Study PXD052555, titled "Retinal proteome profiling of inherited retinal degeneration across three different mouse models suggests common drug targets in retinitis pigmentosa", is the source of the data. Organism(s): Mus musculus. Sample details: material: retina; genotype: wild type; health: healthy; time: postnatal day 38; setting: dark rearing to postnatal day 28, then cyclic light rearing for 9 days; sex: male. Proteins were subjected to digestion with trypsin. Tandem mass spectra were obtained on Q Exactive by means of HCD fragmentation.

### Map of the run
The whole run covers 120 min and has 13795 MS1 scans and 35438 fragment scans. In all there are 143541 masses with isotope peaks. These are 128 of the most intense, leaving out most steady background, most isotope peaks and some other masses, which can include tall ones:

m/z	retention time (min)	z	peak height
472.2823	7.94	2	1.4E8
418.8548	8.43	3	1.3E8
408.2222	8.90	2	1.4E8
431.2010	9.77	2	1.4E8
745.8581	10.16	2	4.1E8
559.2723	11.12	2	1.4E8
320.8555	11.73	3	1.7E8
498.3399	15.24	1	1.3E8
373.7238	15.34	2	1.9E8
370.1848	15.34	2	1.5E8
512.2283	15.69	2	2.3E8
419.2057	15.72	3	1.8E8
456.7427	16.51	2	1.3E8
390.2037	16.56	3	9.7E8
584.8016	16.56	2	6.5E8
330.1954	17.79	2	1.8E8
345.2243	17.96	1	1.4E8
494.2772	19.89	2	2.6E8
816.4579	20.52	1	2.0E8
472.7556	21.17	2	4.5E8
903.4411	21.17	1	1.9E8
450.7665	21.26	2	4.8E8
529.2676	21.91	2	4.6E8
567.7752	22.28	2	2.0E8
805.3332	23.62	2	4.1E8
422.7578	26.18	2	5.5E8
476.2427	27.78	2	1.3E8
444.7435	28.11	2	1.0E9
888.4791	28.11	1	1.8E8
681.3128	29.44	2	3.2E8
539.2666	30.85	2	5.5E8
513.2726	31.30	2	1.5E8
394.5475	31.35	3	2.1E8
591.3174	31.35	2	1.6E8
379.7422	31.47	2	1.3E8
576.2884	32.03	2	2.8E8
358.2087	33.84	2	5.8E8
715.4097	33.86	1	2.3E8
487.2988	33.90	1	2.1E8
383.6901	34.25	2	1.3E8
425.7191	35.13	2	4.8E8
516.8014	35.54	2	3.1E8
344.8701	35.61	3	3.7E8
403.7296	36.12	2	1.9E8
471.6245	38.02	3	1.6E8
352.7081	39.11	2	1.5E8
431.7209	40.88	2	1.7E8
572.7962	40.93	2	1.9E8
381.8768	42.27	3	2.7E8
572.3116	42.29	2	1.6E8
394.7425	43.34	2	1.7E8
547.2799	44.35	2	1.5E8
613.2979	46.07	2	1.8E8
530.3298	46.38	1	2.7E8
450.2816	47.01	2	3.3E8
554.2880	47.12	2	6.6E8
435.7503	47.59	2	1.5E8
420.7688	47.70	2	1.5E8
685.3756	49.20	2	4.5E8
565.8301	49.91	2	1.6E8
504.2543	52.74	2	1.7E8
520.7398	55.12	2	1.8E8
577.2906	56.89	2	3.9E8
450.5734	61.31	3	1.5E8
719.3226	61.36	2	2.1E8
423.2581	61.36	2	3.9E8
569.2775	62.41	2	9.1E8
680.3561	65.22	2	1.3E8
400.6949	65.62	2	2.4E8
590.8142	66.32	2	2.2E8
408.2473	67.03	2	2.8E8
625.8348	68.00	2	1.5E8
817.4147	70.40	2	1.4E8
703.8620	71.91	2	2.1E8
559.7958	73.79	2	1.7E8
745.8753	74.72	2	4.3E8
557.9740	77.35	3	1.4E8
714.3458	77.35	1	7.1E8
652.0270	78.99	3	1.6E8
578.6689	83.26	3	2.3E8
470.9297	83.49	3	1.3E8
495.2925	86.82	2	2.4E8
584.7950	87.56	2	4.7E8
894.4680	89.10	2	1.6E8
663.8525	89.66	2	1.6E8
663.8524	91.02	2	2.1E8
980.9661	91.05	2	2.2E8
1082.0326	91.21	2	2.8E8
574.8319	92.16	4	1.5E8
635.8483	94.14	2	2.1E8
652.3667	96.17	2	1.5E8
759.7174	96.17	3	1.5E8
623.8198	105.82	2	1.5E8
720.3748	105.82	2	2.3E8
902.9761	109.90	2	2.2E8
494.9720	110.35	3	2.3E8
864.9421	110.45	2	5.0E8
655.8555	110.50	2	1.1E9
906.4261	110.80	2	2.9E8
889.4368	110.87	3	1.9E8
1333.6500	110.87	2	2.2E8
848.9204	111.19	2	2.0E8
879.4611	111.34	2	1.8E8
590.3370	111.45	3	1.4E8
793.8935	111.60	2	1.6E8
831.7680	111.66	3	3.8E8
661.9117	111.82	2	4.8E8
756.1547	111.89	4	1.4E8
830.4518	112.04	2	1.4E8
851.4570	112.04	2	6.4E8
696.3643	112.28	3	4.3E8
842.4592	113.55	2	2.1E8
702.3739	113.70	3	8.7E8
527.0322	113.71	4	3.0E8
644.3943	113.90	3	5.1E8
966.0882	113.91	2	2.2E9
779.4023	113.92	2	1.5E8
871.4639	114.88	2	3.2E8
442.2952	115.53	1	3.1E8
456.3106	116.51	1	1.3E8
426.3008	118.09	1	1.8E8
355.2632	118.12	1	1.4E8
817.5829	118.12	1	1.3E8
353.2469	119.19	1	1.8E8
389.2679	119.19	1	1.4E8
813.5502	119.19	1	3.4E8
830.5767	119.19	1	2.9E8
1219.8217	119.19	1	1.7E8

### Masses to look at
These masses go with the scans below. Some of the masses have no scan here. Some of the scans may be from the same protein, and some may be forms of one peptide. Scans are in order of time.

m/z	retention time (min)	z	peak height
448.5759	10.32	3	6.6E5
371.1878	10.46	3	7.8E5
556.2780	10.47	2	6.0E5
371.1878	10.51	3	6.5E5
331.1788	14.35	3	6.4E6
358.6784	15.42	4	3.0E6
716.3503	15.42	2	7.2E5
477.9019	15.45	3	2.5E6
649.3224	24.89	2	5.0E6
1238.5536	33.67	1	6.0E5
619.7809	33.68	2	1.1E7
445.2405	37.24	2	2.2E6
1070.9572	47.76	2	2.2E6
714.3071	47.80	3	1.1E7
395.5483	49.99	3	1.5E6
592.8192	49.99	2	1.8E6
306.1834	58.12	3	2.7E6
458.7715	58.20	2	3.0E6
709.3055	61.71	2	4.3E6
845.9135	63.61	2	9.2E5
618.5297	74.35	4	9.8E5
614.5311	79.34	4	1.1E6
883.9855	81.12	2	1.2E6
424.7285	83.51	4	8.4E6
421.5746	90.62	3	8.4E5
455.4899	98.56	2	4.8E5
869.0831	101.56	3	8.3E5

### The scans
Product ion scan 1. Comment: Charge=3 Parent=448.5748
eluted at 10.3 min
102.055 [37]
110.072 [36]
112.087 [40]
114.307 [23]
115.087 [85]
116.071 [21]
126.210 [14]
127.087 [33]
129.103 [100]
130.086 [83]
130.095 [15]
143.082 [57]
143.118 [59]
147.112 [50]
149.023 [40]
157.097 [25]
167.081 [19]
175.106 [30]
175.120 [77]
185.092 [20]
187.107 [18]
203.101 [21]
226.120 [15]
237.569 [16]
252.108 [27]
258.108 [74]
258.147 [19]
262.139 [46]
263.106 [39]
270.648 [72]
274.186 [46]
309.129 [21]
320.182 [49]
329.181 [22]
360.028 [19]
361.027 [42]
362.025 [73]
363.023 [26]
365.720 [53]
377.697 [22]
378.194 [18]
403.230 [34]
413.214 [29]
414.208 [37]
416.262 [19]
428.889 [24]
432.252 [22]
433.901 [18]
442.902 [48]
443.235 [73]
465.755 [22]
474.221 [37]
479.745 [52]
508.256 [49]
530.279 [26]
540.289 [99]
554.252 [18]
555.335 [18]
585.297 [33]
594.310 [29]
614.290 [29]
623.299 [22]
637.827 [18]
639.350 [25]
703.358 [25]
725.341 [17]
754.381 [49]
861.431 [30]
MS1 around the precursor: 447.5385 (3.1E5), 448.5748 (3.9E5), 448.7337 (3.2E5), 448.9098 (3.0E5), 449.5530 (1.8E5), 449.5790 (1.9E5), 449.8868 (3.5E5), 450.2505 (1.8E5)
Putative IDs:
1. RQEAEGTRLQR 98%
Protein: Amphiphysin (Amph, Q7TQF7)
Fragment matches: y1 175.120, precursor-NH3^3 isotope 443.235, y6^2 365.720, precursor-NH3^3 442.902, imm. R-NH3 112.087, b3 414.208, imm. E 102.055, b10^2 585.297, y10^2 594.310, b5 614.290, y9^2 530.279, y8^2 465.755, y3 416.262, y4-NH3 555.335
Probably co-isolated: AADVHEVR (2+), giving b2 143.082, b3 258.108, y2 274.186, y3 403.230, y4 540.289, y6 754.381

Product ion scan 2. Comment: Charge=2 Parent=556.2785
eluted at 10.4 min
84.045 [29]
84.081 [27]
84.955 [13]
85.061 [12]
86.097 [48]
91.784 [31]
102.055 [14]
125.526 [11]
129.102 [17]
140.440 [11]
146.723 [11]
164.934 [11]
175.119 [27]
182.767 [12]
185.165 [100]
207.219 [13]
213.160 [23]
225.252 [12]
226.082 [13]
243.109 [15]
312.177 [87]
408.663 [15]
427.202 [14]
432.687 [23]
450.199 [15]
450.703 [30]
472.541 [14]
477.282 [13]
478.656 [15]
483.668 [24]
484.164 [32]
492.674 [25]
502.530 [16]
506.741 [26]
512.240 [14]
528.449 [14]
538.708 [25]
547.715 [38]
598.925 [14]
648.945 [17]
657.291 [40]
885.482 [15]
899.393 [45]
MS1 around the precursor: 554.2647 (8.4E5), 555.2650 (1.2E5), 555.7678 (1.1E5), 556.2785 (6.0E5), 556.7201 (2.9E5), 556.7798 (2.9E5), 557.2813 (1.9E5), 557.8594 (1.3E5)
Putative IDs:
1. VLNQTEDHR 99%
Protein: V-type proton ATPase 116 kDa subunit a 1 (Atp6v0a1, Q9Z1G4)
Fragment matches: a2 185.165, y2 312.177, imm. L/I 86.097, y7 899.393, y5 657.291, imm. E-H2O 84.045, y1 175.119, y8^2 506.741, b2 213.160, internal-NQ 243.109, y7^2 450.199, imm. E 102.055, y3 427.202

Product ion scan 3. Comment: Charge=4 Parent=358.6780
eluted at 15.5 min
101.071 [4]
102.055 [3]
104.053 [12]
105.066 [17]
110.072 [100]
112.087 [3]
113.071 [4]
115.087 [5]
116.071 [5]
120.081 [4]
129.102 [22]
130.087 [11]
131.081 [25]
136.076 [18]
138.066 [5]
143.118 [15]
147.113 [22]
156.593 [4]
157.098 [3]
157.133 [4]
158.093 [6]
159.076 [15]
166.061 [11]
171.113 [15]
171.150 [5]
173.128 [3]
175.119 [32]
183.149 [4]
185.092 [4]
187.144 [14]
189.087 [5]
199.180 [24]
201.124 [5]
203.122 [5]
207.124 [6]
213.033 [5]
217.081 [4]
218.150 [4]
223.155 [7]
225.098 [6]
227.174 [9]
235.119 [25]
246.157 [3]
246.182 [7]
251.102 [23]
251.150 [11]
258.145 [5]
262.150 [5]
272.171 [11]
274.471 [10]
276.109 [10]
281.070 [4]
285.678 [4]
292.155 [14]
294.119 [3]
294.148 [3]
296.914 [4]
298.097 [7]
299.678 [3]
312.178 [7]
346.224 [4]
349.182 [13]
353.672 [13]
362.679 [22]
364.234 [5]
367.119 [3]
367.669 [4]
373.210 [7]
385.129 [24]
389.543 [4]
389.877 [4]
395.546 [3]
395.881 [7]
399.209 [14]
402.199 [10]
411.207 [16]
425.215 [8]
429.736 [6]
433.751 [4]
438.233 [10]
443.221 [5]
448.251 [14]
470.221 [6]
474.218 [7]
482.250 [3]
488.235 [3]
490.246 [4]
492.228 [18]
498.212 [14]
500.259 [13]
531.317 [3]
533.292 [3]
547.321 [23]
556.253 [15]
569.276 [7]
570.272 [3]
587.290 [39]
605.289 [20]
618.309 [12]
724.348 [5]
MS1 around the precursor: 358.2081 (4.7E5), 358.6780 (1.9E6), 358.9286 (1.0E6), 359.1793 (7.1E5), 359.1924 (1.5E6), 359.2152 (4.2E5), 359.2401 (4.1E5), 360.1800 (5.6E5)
Putative IDs:
1. SC[Carbamidomethyl]HLIPHSTSHR 99%
Protein: Gamma-crystallin F (Crygf, Q9CXV3)
Fragment matches: imm. H 110.072, y5 587.290, y1 175.119, b3 385.129, y6^2 362.679, y7^2 411.207, y3 399.209, b4 498.212, y6-H2O^2 353.672, y4 500.259, y7-H2O^2 402.199, y7^3 274.471, y2 312.178, y5-H2O 569.276, y1-NH3 158.093, a4 470.221, internal-HLI 364.234, y6 724.348, y2^2 156.593, y10^4 296.914, b3-H2O 367.119, y4-H2O 482.250, y5^2 294.148, y10^3 395.546, imm. R-NH3 112.087

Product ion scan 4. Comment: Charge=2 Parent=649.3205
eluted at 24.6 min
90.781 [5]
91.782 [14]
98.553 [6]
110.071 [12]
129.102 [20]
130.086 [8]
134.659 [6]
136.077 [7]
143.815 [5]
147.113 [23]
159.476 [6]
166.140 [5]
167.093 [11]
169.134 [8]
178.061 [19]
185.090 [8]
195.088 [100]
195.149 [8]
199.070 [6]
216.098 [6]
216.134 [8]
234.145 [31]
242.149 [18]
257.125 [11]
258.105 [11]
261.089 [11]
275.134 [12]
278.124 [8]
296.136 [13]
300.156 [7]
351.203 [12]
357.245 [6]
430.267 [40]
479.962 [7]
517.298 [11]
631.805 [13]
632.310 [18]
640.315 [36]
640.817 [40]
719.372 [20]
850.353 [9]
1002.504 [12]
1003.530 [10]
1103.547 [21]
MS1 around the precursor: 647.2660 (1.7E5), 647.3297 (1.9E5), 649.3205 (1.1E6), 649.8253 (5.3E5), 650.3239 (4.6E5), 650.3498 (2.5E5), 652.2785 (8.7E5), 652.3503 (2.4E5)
Putative IDs:
1. GHTEENLSPVSK 99%
Protein: Soluble lamin-associated protein of 75 kDa (Fam169a, Q5XG69)
Fragment matches: b2 195.088, y4 430.267, precursor-H2O^2 isotope 640.817, precursor-H2O^2 640.315, y2 234.145, y1 147.113, y1-H2O 129.102, b3 296.136, imm. H 110.071, y9 1002.504, y5 517.298, a2 167.093, b3-H2O 278.124, internal-SP 185.090, y2-H2O 216.134, y1-NH3 130.086

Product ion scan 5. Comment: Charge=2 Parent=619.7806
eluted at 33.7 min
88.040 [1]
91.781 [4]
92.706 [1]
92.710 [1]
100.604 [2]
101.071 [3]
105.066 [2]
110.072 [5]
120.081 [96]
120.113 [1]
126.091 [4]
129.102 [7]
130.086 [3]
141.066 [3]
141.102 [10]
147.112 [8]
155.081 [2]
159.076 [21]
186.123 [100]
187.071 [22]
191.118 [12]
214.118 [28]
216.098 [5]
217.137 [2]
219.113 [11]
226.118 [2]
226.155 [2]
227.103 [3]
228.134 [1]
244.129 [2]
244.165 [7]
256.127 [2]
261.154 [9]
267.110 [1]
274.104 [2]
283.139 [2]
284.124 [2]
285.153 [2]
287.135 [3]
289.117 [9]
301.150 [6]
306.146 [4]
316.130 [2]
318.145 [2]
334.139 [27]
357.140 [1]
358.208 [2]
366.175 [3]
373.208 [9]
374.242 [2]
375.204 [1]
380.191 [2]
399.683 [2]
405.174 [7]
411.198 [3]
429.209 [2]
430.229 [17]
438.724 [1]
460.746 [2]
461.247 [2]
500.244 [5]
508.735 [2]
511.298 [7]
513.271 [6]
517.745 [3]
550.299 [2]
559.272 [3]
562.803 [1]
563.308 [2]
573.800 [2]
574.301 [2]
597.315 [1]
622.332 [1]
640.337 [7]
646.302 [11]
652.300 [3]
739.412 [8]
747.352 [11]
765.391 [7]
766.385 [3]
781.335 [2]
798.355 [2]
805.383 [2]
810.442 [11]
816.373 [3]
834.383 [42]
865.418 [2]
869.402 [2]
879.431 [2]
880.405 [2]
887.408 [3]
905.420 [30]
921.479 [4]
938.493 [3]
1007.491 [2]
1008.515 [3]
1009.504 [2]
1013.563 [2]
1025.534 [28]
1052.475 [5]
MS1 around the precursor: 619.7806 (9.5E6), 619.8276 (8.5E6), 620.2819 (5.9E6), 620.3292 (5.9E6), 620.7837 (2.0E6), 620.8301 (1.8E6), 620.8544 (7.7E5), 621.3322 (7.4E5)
Putative IDs:
1. DAFASTSEGPEK 98%
Protein: Soluble lamin-associated protein of 75 kDa (Fam169a, Q5XG69)
Fragment matches: imm. F 120.081, y8 834.383, y9 905.420, b3 334.139, b2 187.071, a2 159.076, y4 430.229, internal-AF-CO 191.118, internal-AF 219.113, y7 747.352, y6 646.302, y3 373.208, y1 147.112, y1-H2O 129.102, b4 405.174, a3 306.146, y10-H2O^2 517.745, y5 559.272, y9-H2O 887.408, y1-NH3 130.086, y8-H2O 816.373, internal-PE 227.103, internal-SEG 274.104, b3-H2O 316.130, internal-EGP 284.124, internal-GP 155.081, a1 88.040

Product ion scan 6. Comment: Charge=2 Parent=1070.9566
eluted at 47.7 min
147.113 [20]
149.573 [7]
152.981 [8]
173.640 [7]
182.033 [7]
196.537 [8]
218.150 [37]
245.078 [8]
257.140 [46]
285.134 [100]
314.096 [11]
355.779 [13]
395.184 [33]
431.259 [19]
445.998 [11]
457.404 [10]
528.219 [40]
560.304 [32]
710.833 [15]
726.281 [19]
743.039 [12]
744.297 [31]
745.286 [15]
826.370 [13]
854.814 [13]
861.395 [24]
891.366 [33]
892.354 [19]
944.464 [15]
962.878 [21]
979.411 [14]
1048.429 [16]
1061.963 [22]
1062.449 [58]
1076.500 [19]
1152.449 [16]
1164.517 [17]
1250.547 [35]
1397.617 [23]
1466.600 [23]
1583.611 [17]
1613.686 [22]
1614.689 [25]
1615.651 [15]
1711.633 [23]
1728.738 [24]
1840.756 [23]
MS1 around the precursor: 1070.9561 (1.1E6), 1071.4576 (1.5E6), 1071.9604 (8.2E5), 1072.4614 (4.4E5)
Putative IDs:
1. HFQDSEFSSSQGEDENVAK 99%
Protein: Soluble lamin-associated protein of 75 kDa (Fam169a, Q5XG69)
Fragment matches: b2 285.134, precursor-NH3^2 1062.449, a2 257.140, b4 528.219, y2 218.150, y12 1250.547, b7 891.366, b3-H2O 395.184, y5 560.304, b6 744.297, y15 isotope 1614.689, y8 861.395, y16 1728.738, b13 1466.600, y13 1397.617, precursor-H2O^2 1061.963, y15 1613.686, y1 147.113, y4 431.259, b6-H2O 726.281, y10 1076.500, b10 1152.449, internal-ED 245.078

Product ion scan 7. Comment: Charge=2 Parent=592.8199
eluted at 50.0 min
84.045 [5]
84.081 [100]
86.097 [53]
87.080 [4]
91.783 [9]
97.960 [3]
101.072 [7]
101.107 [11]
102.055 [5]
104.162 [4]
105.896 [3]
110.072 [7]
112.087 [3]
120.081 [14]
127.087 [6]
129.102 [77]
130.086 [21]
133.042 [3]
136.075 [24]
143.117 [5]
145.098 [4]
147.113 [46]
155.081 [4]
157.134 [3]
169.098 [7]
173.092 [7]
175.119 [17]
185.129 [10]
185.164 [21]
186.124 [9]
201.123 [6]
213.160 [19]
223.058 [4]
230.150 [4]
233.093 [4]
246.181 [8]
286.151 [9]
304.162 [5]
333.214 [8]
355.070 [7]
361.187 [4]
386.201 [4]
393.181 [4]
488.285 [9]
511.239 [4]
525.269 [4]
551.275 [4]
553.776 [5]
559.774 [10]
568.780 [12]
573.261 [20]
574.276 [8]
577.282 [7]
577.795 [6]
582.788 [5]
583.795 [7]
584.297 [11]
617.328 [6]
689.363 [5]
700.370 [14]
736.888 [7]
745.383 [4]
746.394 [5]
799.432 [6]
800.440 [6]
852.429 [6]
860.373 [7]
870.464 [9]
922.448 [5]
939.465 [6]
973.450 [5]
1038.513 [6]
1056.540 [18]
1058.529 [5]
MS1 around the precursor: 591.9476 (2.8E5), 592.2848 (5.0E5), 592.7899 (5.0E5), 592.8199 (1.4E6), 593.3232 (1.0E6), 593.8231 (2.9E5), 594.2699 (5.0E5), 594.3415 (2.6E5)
Putative IDs:
1. KGEAVGFYSVK 99%
Protein: Soluble lamin-associated protein of 75 kDa (Fam169a, Q5XG69)
Fragment matches: imm. K-NH3 84.081, y1-H2O 129.102, y1 147.113, imm. Y 136.075, y1-NH3 130.086, y10 1056.540, imm. F 120.081, y6 700.370, a1 101.107, precursor-NH3^2 584.297, y8 870.464, b2 186.124, y3 333.214, y2 246.181, b2-NH3 169.098, b9 939.465, y7 isotope 800.440, y7 799.432, b8 852.429, b10 1038.513, imm. E-H2O 84.045, b9-NH3 922.448, imm. E 102.055, b7 689.363, b4 386.201, b6-NH3 525.269

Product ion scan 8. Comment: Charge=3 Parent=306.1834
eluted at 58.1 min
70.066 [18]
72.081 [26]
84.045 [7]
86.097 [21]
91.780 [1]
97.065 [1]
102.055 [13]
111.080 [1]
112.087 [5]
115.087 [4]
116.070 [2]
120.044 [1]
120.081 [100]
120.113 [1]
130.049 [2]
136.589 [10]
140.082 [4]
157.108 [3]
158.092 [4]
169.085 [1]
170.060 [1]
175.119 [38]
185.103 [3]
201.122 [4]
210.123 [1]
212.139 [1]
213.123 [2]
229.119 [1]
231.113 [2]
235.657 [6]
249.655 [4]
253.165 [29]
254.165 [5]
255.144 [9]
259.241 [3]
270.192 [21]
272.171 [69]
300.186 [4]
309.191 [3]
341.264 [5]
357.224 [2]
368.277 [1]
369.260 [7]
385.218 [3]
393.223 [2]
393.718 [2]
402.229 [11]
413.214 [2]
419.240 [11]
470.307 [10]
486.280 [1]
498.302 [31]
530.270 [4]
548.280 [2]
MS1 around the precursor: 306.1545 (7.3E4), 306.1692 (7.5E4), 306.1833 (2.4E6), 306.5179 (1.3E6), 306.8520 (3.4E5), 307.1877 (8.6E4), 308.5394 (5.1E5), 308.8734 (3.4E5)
Putative IDs:
1. LRVEFPR 99%
Protein: Serine/arginine-rich splicing factor 1 (Srsf1, Q6PDM2) (or a close relative)
Fragment matches: imm. F 120.081, y2 272.171, y1 175.119, b4 498.302, b2-NH3 253.165, imm. V 72.081, b2 270.192, imm. L/I 86.097, imm. P 70.066, imm. E 102.055, y6^2 402.229, y3 419.240, a4 470.307, y2^2 136.589, y2-NH3 255.144, imm. E-H2O 84.045, b3 369.260, imm. R-NH3 112.087, a3 341.264, y4-H2O 530.270, internal-VE-CO 201.122, b4^2 249.655, y1-NH3 158.092, internal-RVE 385.218, y1-H2O 157.108, y6-NH3^2 393.718, y6-H2O^2 393.223, y4 548.280, y3^2 210.123, internal-VE 229.119

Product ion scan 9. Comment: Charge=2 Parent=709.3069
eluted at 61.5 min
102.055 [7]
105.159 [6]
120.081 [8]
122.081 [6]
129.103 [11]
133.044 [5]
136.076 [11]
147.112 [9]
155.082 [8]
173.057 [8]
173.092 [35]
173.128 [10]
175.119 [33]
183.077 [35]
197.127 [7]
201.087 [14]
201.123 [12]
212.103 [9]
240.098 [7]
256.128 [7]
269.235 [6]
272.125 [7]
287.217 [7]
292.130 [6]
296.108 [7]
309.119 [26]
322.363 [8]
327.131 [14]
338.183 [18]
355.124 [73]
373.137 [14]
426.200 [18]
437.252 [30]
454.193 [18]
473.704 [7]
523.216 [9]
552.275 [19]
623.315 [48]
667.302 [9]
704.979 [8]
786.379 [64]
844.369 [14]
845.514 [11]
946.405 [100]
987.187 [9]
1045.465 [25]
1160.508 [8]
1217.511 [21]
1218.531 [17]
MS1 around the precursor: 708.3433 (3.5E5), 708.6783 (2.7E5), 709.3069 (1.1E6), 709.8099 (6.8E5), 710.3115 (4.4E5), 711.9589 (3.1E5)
Putative IDs:
1. EAGDVC[Carbamidomethyl]YADVYR 99%
Protein: Serine/arginine-rich splicing factor 1 (Srsf1, Q6PDM2)
Fragment matches: y7 946.405, b4-H2O 355.124, y6 786.379, y5 623.315, b2-H2O 183.077, a2 173.092, y1 175.119, y3 437.252, y8 1045.465, y10 1217.511, y4 552.275, y2 338.183, b5-H2O 454.193, b4 373.137, b2 201.087, imm. Y 136.076, y9 1160.508, internal-GD 173.057, a1 102.055, internal-GDV 272.125, b3-H2O 240.098, y7^2 473.704, imm. C(cam) 133.044

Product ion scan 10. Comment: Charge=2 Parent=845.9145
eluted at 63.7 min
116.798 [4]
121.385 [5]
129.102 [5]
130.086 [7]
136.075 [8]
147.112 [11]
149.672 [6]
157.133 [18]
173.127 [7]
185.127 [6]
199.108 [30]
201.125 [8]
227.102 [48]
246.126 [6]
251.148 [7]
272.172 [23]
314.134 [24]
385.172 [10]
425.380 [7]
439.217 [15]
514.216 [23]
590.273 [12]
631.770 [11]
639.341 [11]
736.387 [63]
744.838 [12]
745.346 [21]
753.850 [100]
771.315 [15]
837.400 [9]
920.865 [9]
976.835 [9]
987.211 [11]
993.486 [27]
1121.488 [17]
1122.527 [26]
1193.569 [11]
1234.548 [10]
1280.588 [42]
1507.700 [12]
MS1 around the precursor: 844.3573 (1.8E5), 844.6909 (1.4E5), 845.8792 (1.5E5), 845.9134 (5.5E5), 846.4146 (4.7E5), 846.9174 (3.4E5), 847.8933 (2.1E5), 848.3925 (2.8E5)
Putative IDs:
1. ALPESAEEQPSLYEK 99%
Protein: Novel acetylcholine receptor chaperone (Tmem35a, Q9D328)
Fragment matches: y13^2 753.850, y6 736.387, internal-PE 227.102, y11 1280.588, internal-PE-CO 199.108, y8 993.486, y9 1122.527, internal-PES 314.134, internal-PESAE 514.216, y13-H2O^2 isotope 745.346, a2 157.133, y3 439.217, y13-H2O^2 744.838, y10 1193.569, y1 147.112, internal-PESA 385.172, precursor-NH3^2 837.400, imm. Y 136.075, internal-SL 201.125, internal-SL-CO 173.127, y1-NH3 130.086, b2 185.127, y1-H2O 129.102

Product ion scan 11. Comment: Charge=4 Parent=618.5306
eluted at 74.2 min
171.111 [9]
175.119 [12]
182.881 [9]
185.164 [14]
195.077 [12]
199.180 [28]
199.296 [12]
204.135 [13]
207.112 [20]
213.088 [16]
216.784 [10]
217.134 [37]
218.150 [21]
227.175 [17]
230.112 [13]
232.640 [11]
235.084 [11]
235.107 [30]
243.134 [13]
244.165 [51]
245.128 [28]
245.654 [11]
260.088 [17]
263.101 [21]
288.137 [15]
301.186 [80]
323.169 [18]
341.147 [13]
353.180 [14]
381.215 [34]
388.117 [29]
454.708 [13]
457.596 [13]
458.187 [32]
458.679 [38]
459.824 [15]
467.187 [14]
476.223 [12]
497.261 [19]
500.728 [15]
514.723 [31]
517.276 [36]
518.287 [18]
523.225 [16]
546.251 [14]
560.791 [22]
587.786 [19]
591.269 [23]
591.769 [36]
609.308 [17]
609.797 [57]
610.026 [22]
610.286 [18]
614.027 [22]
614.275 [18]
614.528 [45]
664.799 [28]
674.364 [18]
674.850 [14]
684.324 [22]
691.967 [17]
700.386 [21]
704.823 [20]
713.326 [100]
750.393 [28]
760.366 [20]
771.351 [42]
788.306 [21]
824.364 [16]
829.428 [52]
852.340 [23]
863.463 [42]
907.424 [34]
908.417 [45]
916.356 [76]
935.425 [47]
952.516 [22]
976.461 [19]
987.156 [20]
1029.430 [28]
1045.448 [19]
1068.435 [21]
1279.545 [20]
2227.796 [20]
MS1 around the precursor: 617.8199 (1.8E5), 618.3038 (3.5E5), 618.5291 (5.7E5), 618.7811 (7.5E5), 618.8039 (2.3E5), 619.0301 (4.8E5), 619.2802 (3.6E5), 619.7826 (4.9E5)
Putative IDs:
1. QEM[Oxidation]ERNEIPFLC[Carbamidomethyl]HSSTDYAK 99%
Protein: Soluble lamin-associated protein of 75 kDa (Fam169a, Q5XG69)
Fragment matches: y12^2 713.326, b7-NH3 916.356, precursor-NH3^4 isotope 614.528, y8 908.417, y7 771.351, b7-NH3^2 458.679, y3 381.215, b7-H2O^2 458.187, b8-H2O^2 514.723, b3-NH3 388.117, y11^2 664.799, b8-NH3 1029.430, y10^2 591.269, precursor-H2O^4 614.027, y6 684.324, y9 1068.435, y2 218.150, y12-NH3^2 704.823, precursor-NH3^4 614.275, precursor^3 824.364, b7^2 467.187, a2 230.112, y8^2 454.708, b3-CH4SO 341.147

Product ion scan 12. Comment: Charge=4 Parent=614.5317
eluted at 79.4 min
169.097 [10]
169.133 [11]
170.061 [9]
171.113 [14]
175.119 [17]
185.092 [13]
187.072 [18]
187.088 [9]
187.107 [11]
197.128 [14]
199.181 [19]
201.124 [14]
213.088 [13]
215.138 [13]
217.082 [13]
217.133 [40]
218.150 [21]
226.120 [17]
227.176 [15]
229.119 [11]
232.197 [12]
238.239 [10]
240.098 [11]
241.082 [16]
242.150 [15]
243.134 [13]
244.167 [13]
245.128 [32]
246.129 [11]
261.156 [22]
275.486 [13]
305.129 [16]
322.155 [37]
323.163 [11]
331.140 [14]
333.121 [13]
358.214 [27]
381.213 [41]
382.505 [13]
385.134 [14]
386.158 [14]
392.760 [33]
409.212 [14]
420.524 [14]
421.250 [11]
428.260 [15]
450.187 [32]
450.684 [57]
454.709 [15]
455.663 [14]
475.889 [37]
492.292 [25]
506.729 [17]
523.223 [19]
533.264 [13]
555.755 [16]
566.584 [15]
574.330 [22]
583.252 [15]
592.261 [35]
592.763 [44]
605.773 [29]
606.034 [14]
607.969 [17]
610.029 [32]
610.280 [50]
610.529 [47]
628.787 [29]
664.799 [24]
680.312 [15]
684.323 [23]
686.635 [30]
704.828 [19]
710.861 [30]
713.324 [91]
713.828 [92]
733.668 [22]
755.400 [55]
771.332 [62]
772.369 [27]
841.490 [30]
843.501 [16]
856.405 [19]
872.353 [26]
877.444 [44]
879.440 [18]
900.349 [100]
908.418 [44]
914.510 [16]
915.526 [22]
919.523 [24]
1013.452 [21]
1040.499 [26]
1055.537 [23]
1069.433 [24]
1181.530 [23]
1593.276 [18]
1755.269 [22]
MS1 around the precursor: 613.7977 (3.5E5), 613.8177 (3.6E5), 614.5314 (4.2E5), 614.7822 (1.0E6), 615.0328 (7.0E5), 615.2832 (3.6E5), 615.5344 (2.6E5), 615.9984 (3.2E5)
Against scan 11, this peptide measures about 16.00 Da lighter. Recurring here: that scan's y2, y3, y6, y8, y8^2, y11^2 and y12^2.
Putative IDs:
1. QEMERNEIPFLC[Carbamidomethyl]HSSTDYAK 90%
Protein: Soluble lamin-associated protein of 75 kDa (Fam169a, Q5XG69)
Fragment matches: b7-NH3 900.349, y12^2 isotope 713.828, y12^2 713.324, b7-NH3^2 450.684, precursor-NH3^4 610.280, precursor-NH3^4 isotope 610.529, y8 908.418, y3 381.213, y12^3 475.889, precursor-H2O^4 610.029, b7-H2O^2 450.187, b10-H2O^2 628.787, internal-IPF 358.214, y11^2 664.799, y6 684.323, y10 1181.530, y2 218.150, b8-NH3 1013.452, b8-H2O^2 506.729, b9-NH3^2 555.755, b2-NH3 241.082, y8^2 454.709, y2-NH3 201.124, b6-NH3^2 386.158, b2-H2O 240.098

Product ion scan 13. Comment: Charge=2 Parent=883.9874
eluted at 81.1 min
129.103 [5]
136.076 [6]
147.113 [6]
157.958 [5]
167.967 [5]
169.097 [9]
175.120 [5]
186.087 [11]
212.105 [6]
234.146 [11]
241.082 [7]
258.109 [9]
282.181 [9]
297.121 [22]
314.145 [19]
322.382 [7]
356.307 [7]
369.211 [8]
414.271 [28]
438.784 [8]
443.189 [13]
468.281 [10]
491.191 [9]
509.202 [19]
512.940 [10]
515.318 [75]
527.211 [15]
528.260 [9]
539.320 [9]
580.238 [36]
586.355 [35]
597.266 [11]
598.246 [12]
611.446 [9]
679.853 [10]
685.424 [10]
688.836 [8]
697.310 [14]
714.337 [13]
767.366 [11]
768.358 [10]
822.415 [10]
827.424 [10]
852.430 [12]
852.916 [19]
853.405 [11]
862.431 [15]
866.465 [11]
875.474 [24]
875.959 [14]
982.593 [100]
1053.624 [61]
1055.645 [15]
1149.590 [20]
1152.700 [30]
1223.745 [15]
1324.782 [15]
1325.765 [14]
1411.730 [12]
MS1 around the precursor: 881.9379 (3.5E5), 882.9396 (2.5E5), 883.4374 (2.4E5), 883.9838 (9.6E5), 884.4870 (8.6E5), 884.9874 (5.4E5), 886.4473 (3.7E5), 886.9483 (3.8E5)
Putative IDs:
1. QGQETAVAPSLVAPALSK 99%
Protein: Microtubule-associated protein RP/EB family member 1 (Mapre1, Q61166)
Fragment matches: y10 982.593, y5 515.318, y11 1053.624, y6 586.355, y12 1152.700, precursor-NH3^2 875.474, b3-NH3 297.121, b3 314.145, y13 1223.745, y14 1324.782, b5-NH3 527.211, b7-NH3 697.310, b4 443.189, b7 714.337, b6-NH3 598.246, b8-H2O 767.366, b2 186.087, y2 234.146, b6-H2O 597.266, y7 685.424, internal-PSLVA 468.281, b8-NH3 768.358, internal-AP 169.097, internal-QE 258.109, internal-PAL 282.181, internal-APSL 369.211, y1 147.113, y1-H2O 129.103

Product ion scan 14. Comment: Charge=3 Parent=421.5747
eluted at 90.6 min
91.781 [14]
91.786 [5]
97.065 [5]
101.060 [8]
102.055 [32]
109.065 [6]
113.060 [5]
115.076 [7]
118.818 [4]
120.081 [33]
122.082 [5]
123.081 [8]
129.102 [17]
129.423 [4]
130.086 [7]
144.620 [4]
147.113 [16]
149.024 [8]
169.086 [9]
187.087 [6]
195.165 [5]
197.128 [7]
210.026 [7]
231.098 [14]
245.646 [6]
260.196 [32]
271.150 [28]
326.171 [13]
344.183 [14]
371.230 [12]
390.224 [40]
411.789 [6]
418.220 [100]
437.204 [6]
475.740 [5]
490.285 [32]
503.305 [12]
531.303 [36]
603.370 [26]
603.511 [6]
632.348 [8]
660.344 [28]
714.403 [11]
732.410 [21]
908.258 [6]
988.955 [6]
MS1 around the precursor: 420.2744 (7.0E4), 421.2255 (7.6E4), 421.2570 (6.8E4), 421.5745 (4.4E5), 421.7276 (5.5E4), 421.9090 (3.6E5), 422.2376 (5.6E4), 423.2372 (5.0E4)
Putative IDs:
1. RNFLELTELK 99%
Protein: V-type proton ATPase 116 kDa subunit a 1 (Atp6v0a1, Q9Z1G4)
Fragment matches: b3 418.220, a3 390.224, b4 531.303, imm. F 120.081, y4 490.285, imm. E 102.055, y2 260.196, b2 271.150, b5 660.344, y5 603.370, y6 732.410, y1-H2O 129.102, y1 147.113, internal-TE 231.098, internal-ELT 344.183, internal-ELT-H2O 326.171, y3-H2O 371.230, a4 503.305, y6-H2O 714.403, a5 632.348, y1-NH3 130.086, y4^2 245.646

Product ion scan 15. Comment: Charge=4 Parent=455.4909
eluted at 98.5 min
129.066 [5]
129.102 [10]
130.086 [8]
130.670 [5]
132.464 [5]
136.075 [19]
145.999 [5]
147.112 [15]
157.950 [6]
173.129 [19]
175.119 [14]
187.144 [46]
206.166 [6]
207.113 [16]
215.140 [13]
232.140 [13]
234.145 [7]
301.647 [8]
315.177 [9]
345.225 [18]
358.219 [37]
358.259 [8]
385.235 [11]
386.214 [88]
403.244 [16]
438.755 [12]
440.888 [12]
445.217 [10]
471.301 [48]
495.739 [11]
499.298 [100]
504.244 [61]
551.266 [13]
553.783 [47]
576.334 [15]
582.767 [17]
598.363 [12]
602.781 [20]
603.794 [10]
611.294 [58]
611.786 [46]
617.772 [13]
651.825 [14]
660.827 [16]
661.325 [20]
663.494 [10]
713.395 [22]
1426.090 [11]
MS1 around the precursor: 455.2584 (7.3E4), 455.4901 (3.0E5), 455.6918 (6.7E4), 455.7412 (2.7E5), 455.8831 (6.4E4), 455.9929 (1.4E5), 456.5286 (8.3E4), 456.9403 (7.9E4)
Putative IDs:
1. RTGAIVDVPVGEELLGR with a calcium ion in place of two protons (+37.947 Da); the site is not settled 90%
Protein: ATP synthase F(1) complex subunit alpha, mitochondrial (Atp5f1a, Q03265)
Fragment matches: b5 499.298, b4 386.214, y9^2 504.244, y11^2 611.294, a5 471.301, y10^2 553.783, a4 358.219, b7 713.395, y12^2 isotope 661.325, y11-NH3^2 602.781, y3 345.225, y12^2 660.827, y12-H2O^2 651.825, y1 175.119, y2 232.140, b6 598.363, b3 315.177, internal-GA 129.066

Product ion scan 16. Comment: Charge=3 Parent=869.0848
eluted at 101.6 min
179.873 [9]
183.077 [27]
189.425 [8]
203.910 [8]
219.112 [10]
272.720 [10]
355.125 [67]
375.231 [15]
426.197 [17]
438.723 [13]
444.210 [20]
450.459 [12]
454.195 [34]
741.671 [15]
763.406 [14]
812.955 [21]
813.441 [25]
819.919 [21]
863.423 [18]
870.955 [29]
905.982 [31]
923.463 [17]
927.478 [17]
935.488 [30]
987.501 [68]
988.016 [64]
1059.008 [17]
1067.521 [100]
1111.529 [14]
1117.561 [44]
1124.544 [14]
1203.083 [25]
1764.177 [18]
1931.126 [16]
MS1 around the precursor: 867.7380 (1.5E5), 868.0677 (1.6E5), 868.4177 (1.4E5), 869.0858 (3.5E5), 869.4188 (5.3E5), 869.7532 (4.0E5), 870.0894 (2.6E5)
Putative IDs:
1. EAGDVC[Carbamidomethyl]YADVYRDGTGVVEFVRK 90%
Protein: Serine/arginine-rich splicing factor 1 (Srsf1, Q6PDM2)
Fragment matches: y18^2 1067.521, y17^2 987.501, b4-H2O 355.125, b5-H2O 454.195, y16^2 905.982, b2-H2O 183.077, y21^2 1203.083, y14^2 812.955, precursor-NH3^3 863.423, y18-NH3^2 1059.008, y13^2 763.406

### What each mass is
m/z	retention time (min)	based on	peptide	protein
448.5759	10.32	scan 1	RQEAEGTRLQR	Amph
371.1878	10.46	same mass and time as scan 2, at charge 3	VLNQTEDHR	Atp6v0a1
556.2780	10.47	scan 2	VLNQTEDHR	Atp6v0a1
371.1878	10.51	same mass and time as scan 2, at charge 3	VLNQTEDHR	Atp6v0a1
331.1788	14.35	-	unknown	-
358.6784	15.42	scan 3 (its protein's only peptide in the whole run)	SC[Carbamidomethyl]HLIPHSTSHR	Crygf (rests on one peptide)
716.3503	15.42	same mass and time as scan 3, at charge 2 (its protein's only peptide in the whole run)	SC[Carbamidomethyl]HLIPHSTSHR	Crygf (rests on one peptide)
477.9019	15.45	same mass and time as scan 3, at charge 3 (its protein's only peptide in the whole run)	SC[Carbamidomethyl]HLIPHSTSHR	Crygf (rests on one peptide)
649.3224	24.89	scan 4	GHTEENLSPVSK	Fam169a
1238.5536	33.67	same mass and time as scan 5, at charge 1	DAFASTSEGPEK	Fam169a
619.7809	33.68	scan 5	DAFASTSEGPEK	Fam169a
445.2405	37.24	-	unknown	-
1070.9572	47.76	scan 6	HFQDSEFSSSQGEDENVAK	Fam169a
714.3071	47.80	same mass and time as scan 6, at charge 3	HFQDSEFSSSQGEDENVAK	Fam169a
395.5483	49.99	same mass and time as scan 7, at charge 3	KGEAVGFYSVK	Fam169a
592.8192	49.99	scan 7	KGEAVGFYSVK	Fam169a
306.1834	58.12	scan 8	LRVEFPR	Srsf1 (or a close relative)
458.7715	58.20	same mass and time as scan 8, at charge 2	LRVEFPR	Srsf1 (or a close relative)
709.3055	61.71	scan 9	EAGDVC[Carbamidomethyl]YADVYR	Srsf1
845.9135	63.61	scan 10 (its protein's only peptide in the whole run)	ALPESAEEQPSLYEK	Tmem35a (rests on one peptide)
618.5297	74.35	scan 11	QEM[Oxidation]ERNEIPFLC[Carbamidomethyl]HSSTDYAK	Fam169a
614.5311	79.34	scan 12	QEMERNEIPFLC[Carbamidomethyl]HSSTDYAK	Fam169a
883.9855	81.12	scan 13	QGQETAVAPSLVAPALSK	Mapre1
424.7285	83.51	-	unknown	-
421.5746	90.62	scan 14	RNFLELTELK	Atp6v0a1
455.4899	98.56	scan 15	RTGAIVDVPVGEELLGR with a calcium ion in place of two protons (+37.947 Da); the site is not settled	Atp5f1a
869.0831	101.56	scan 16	EAGDVC[Carbamidomethyl]YADVYRDGTGVVEFVRK	Srsf1

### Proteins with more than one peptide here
- Scans 2 and 14: 2 peptides of V-type proton ATPase 116 kDa subunit a 1 (Atp6v0a1, Q9Z1G4). These scans cover residues 120-129 and 278-286 of its 839 residues.
- Scans 4, 5, 6, 7, 11 and 12: 5 peptides of Soluble lamin-associated protein of 75 kDa (Fam169a, Q5XG69). These scans cover residues 127-146, 151-161, 308-319, 339-357 and 505-516 of its 665 residues.
- Scans 8, 9 and 16: 3 peptides of Serine/arginine-rich splicing factor 1 (Srsf1, Q6PDM2). These scans cover residues 84-90 and 143-165 of its 248 residues. 1 of the peptides could also come from a close relative.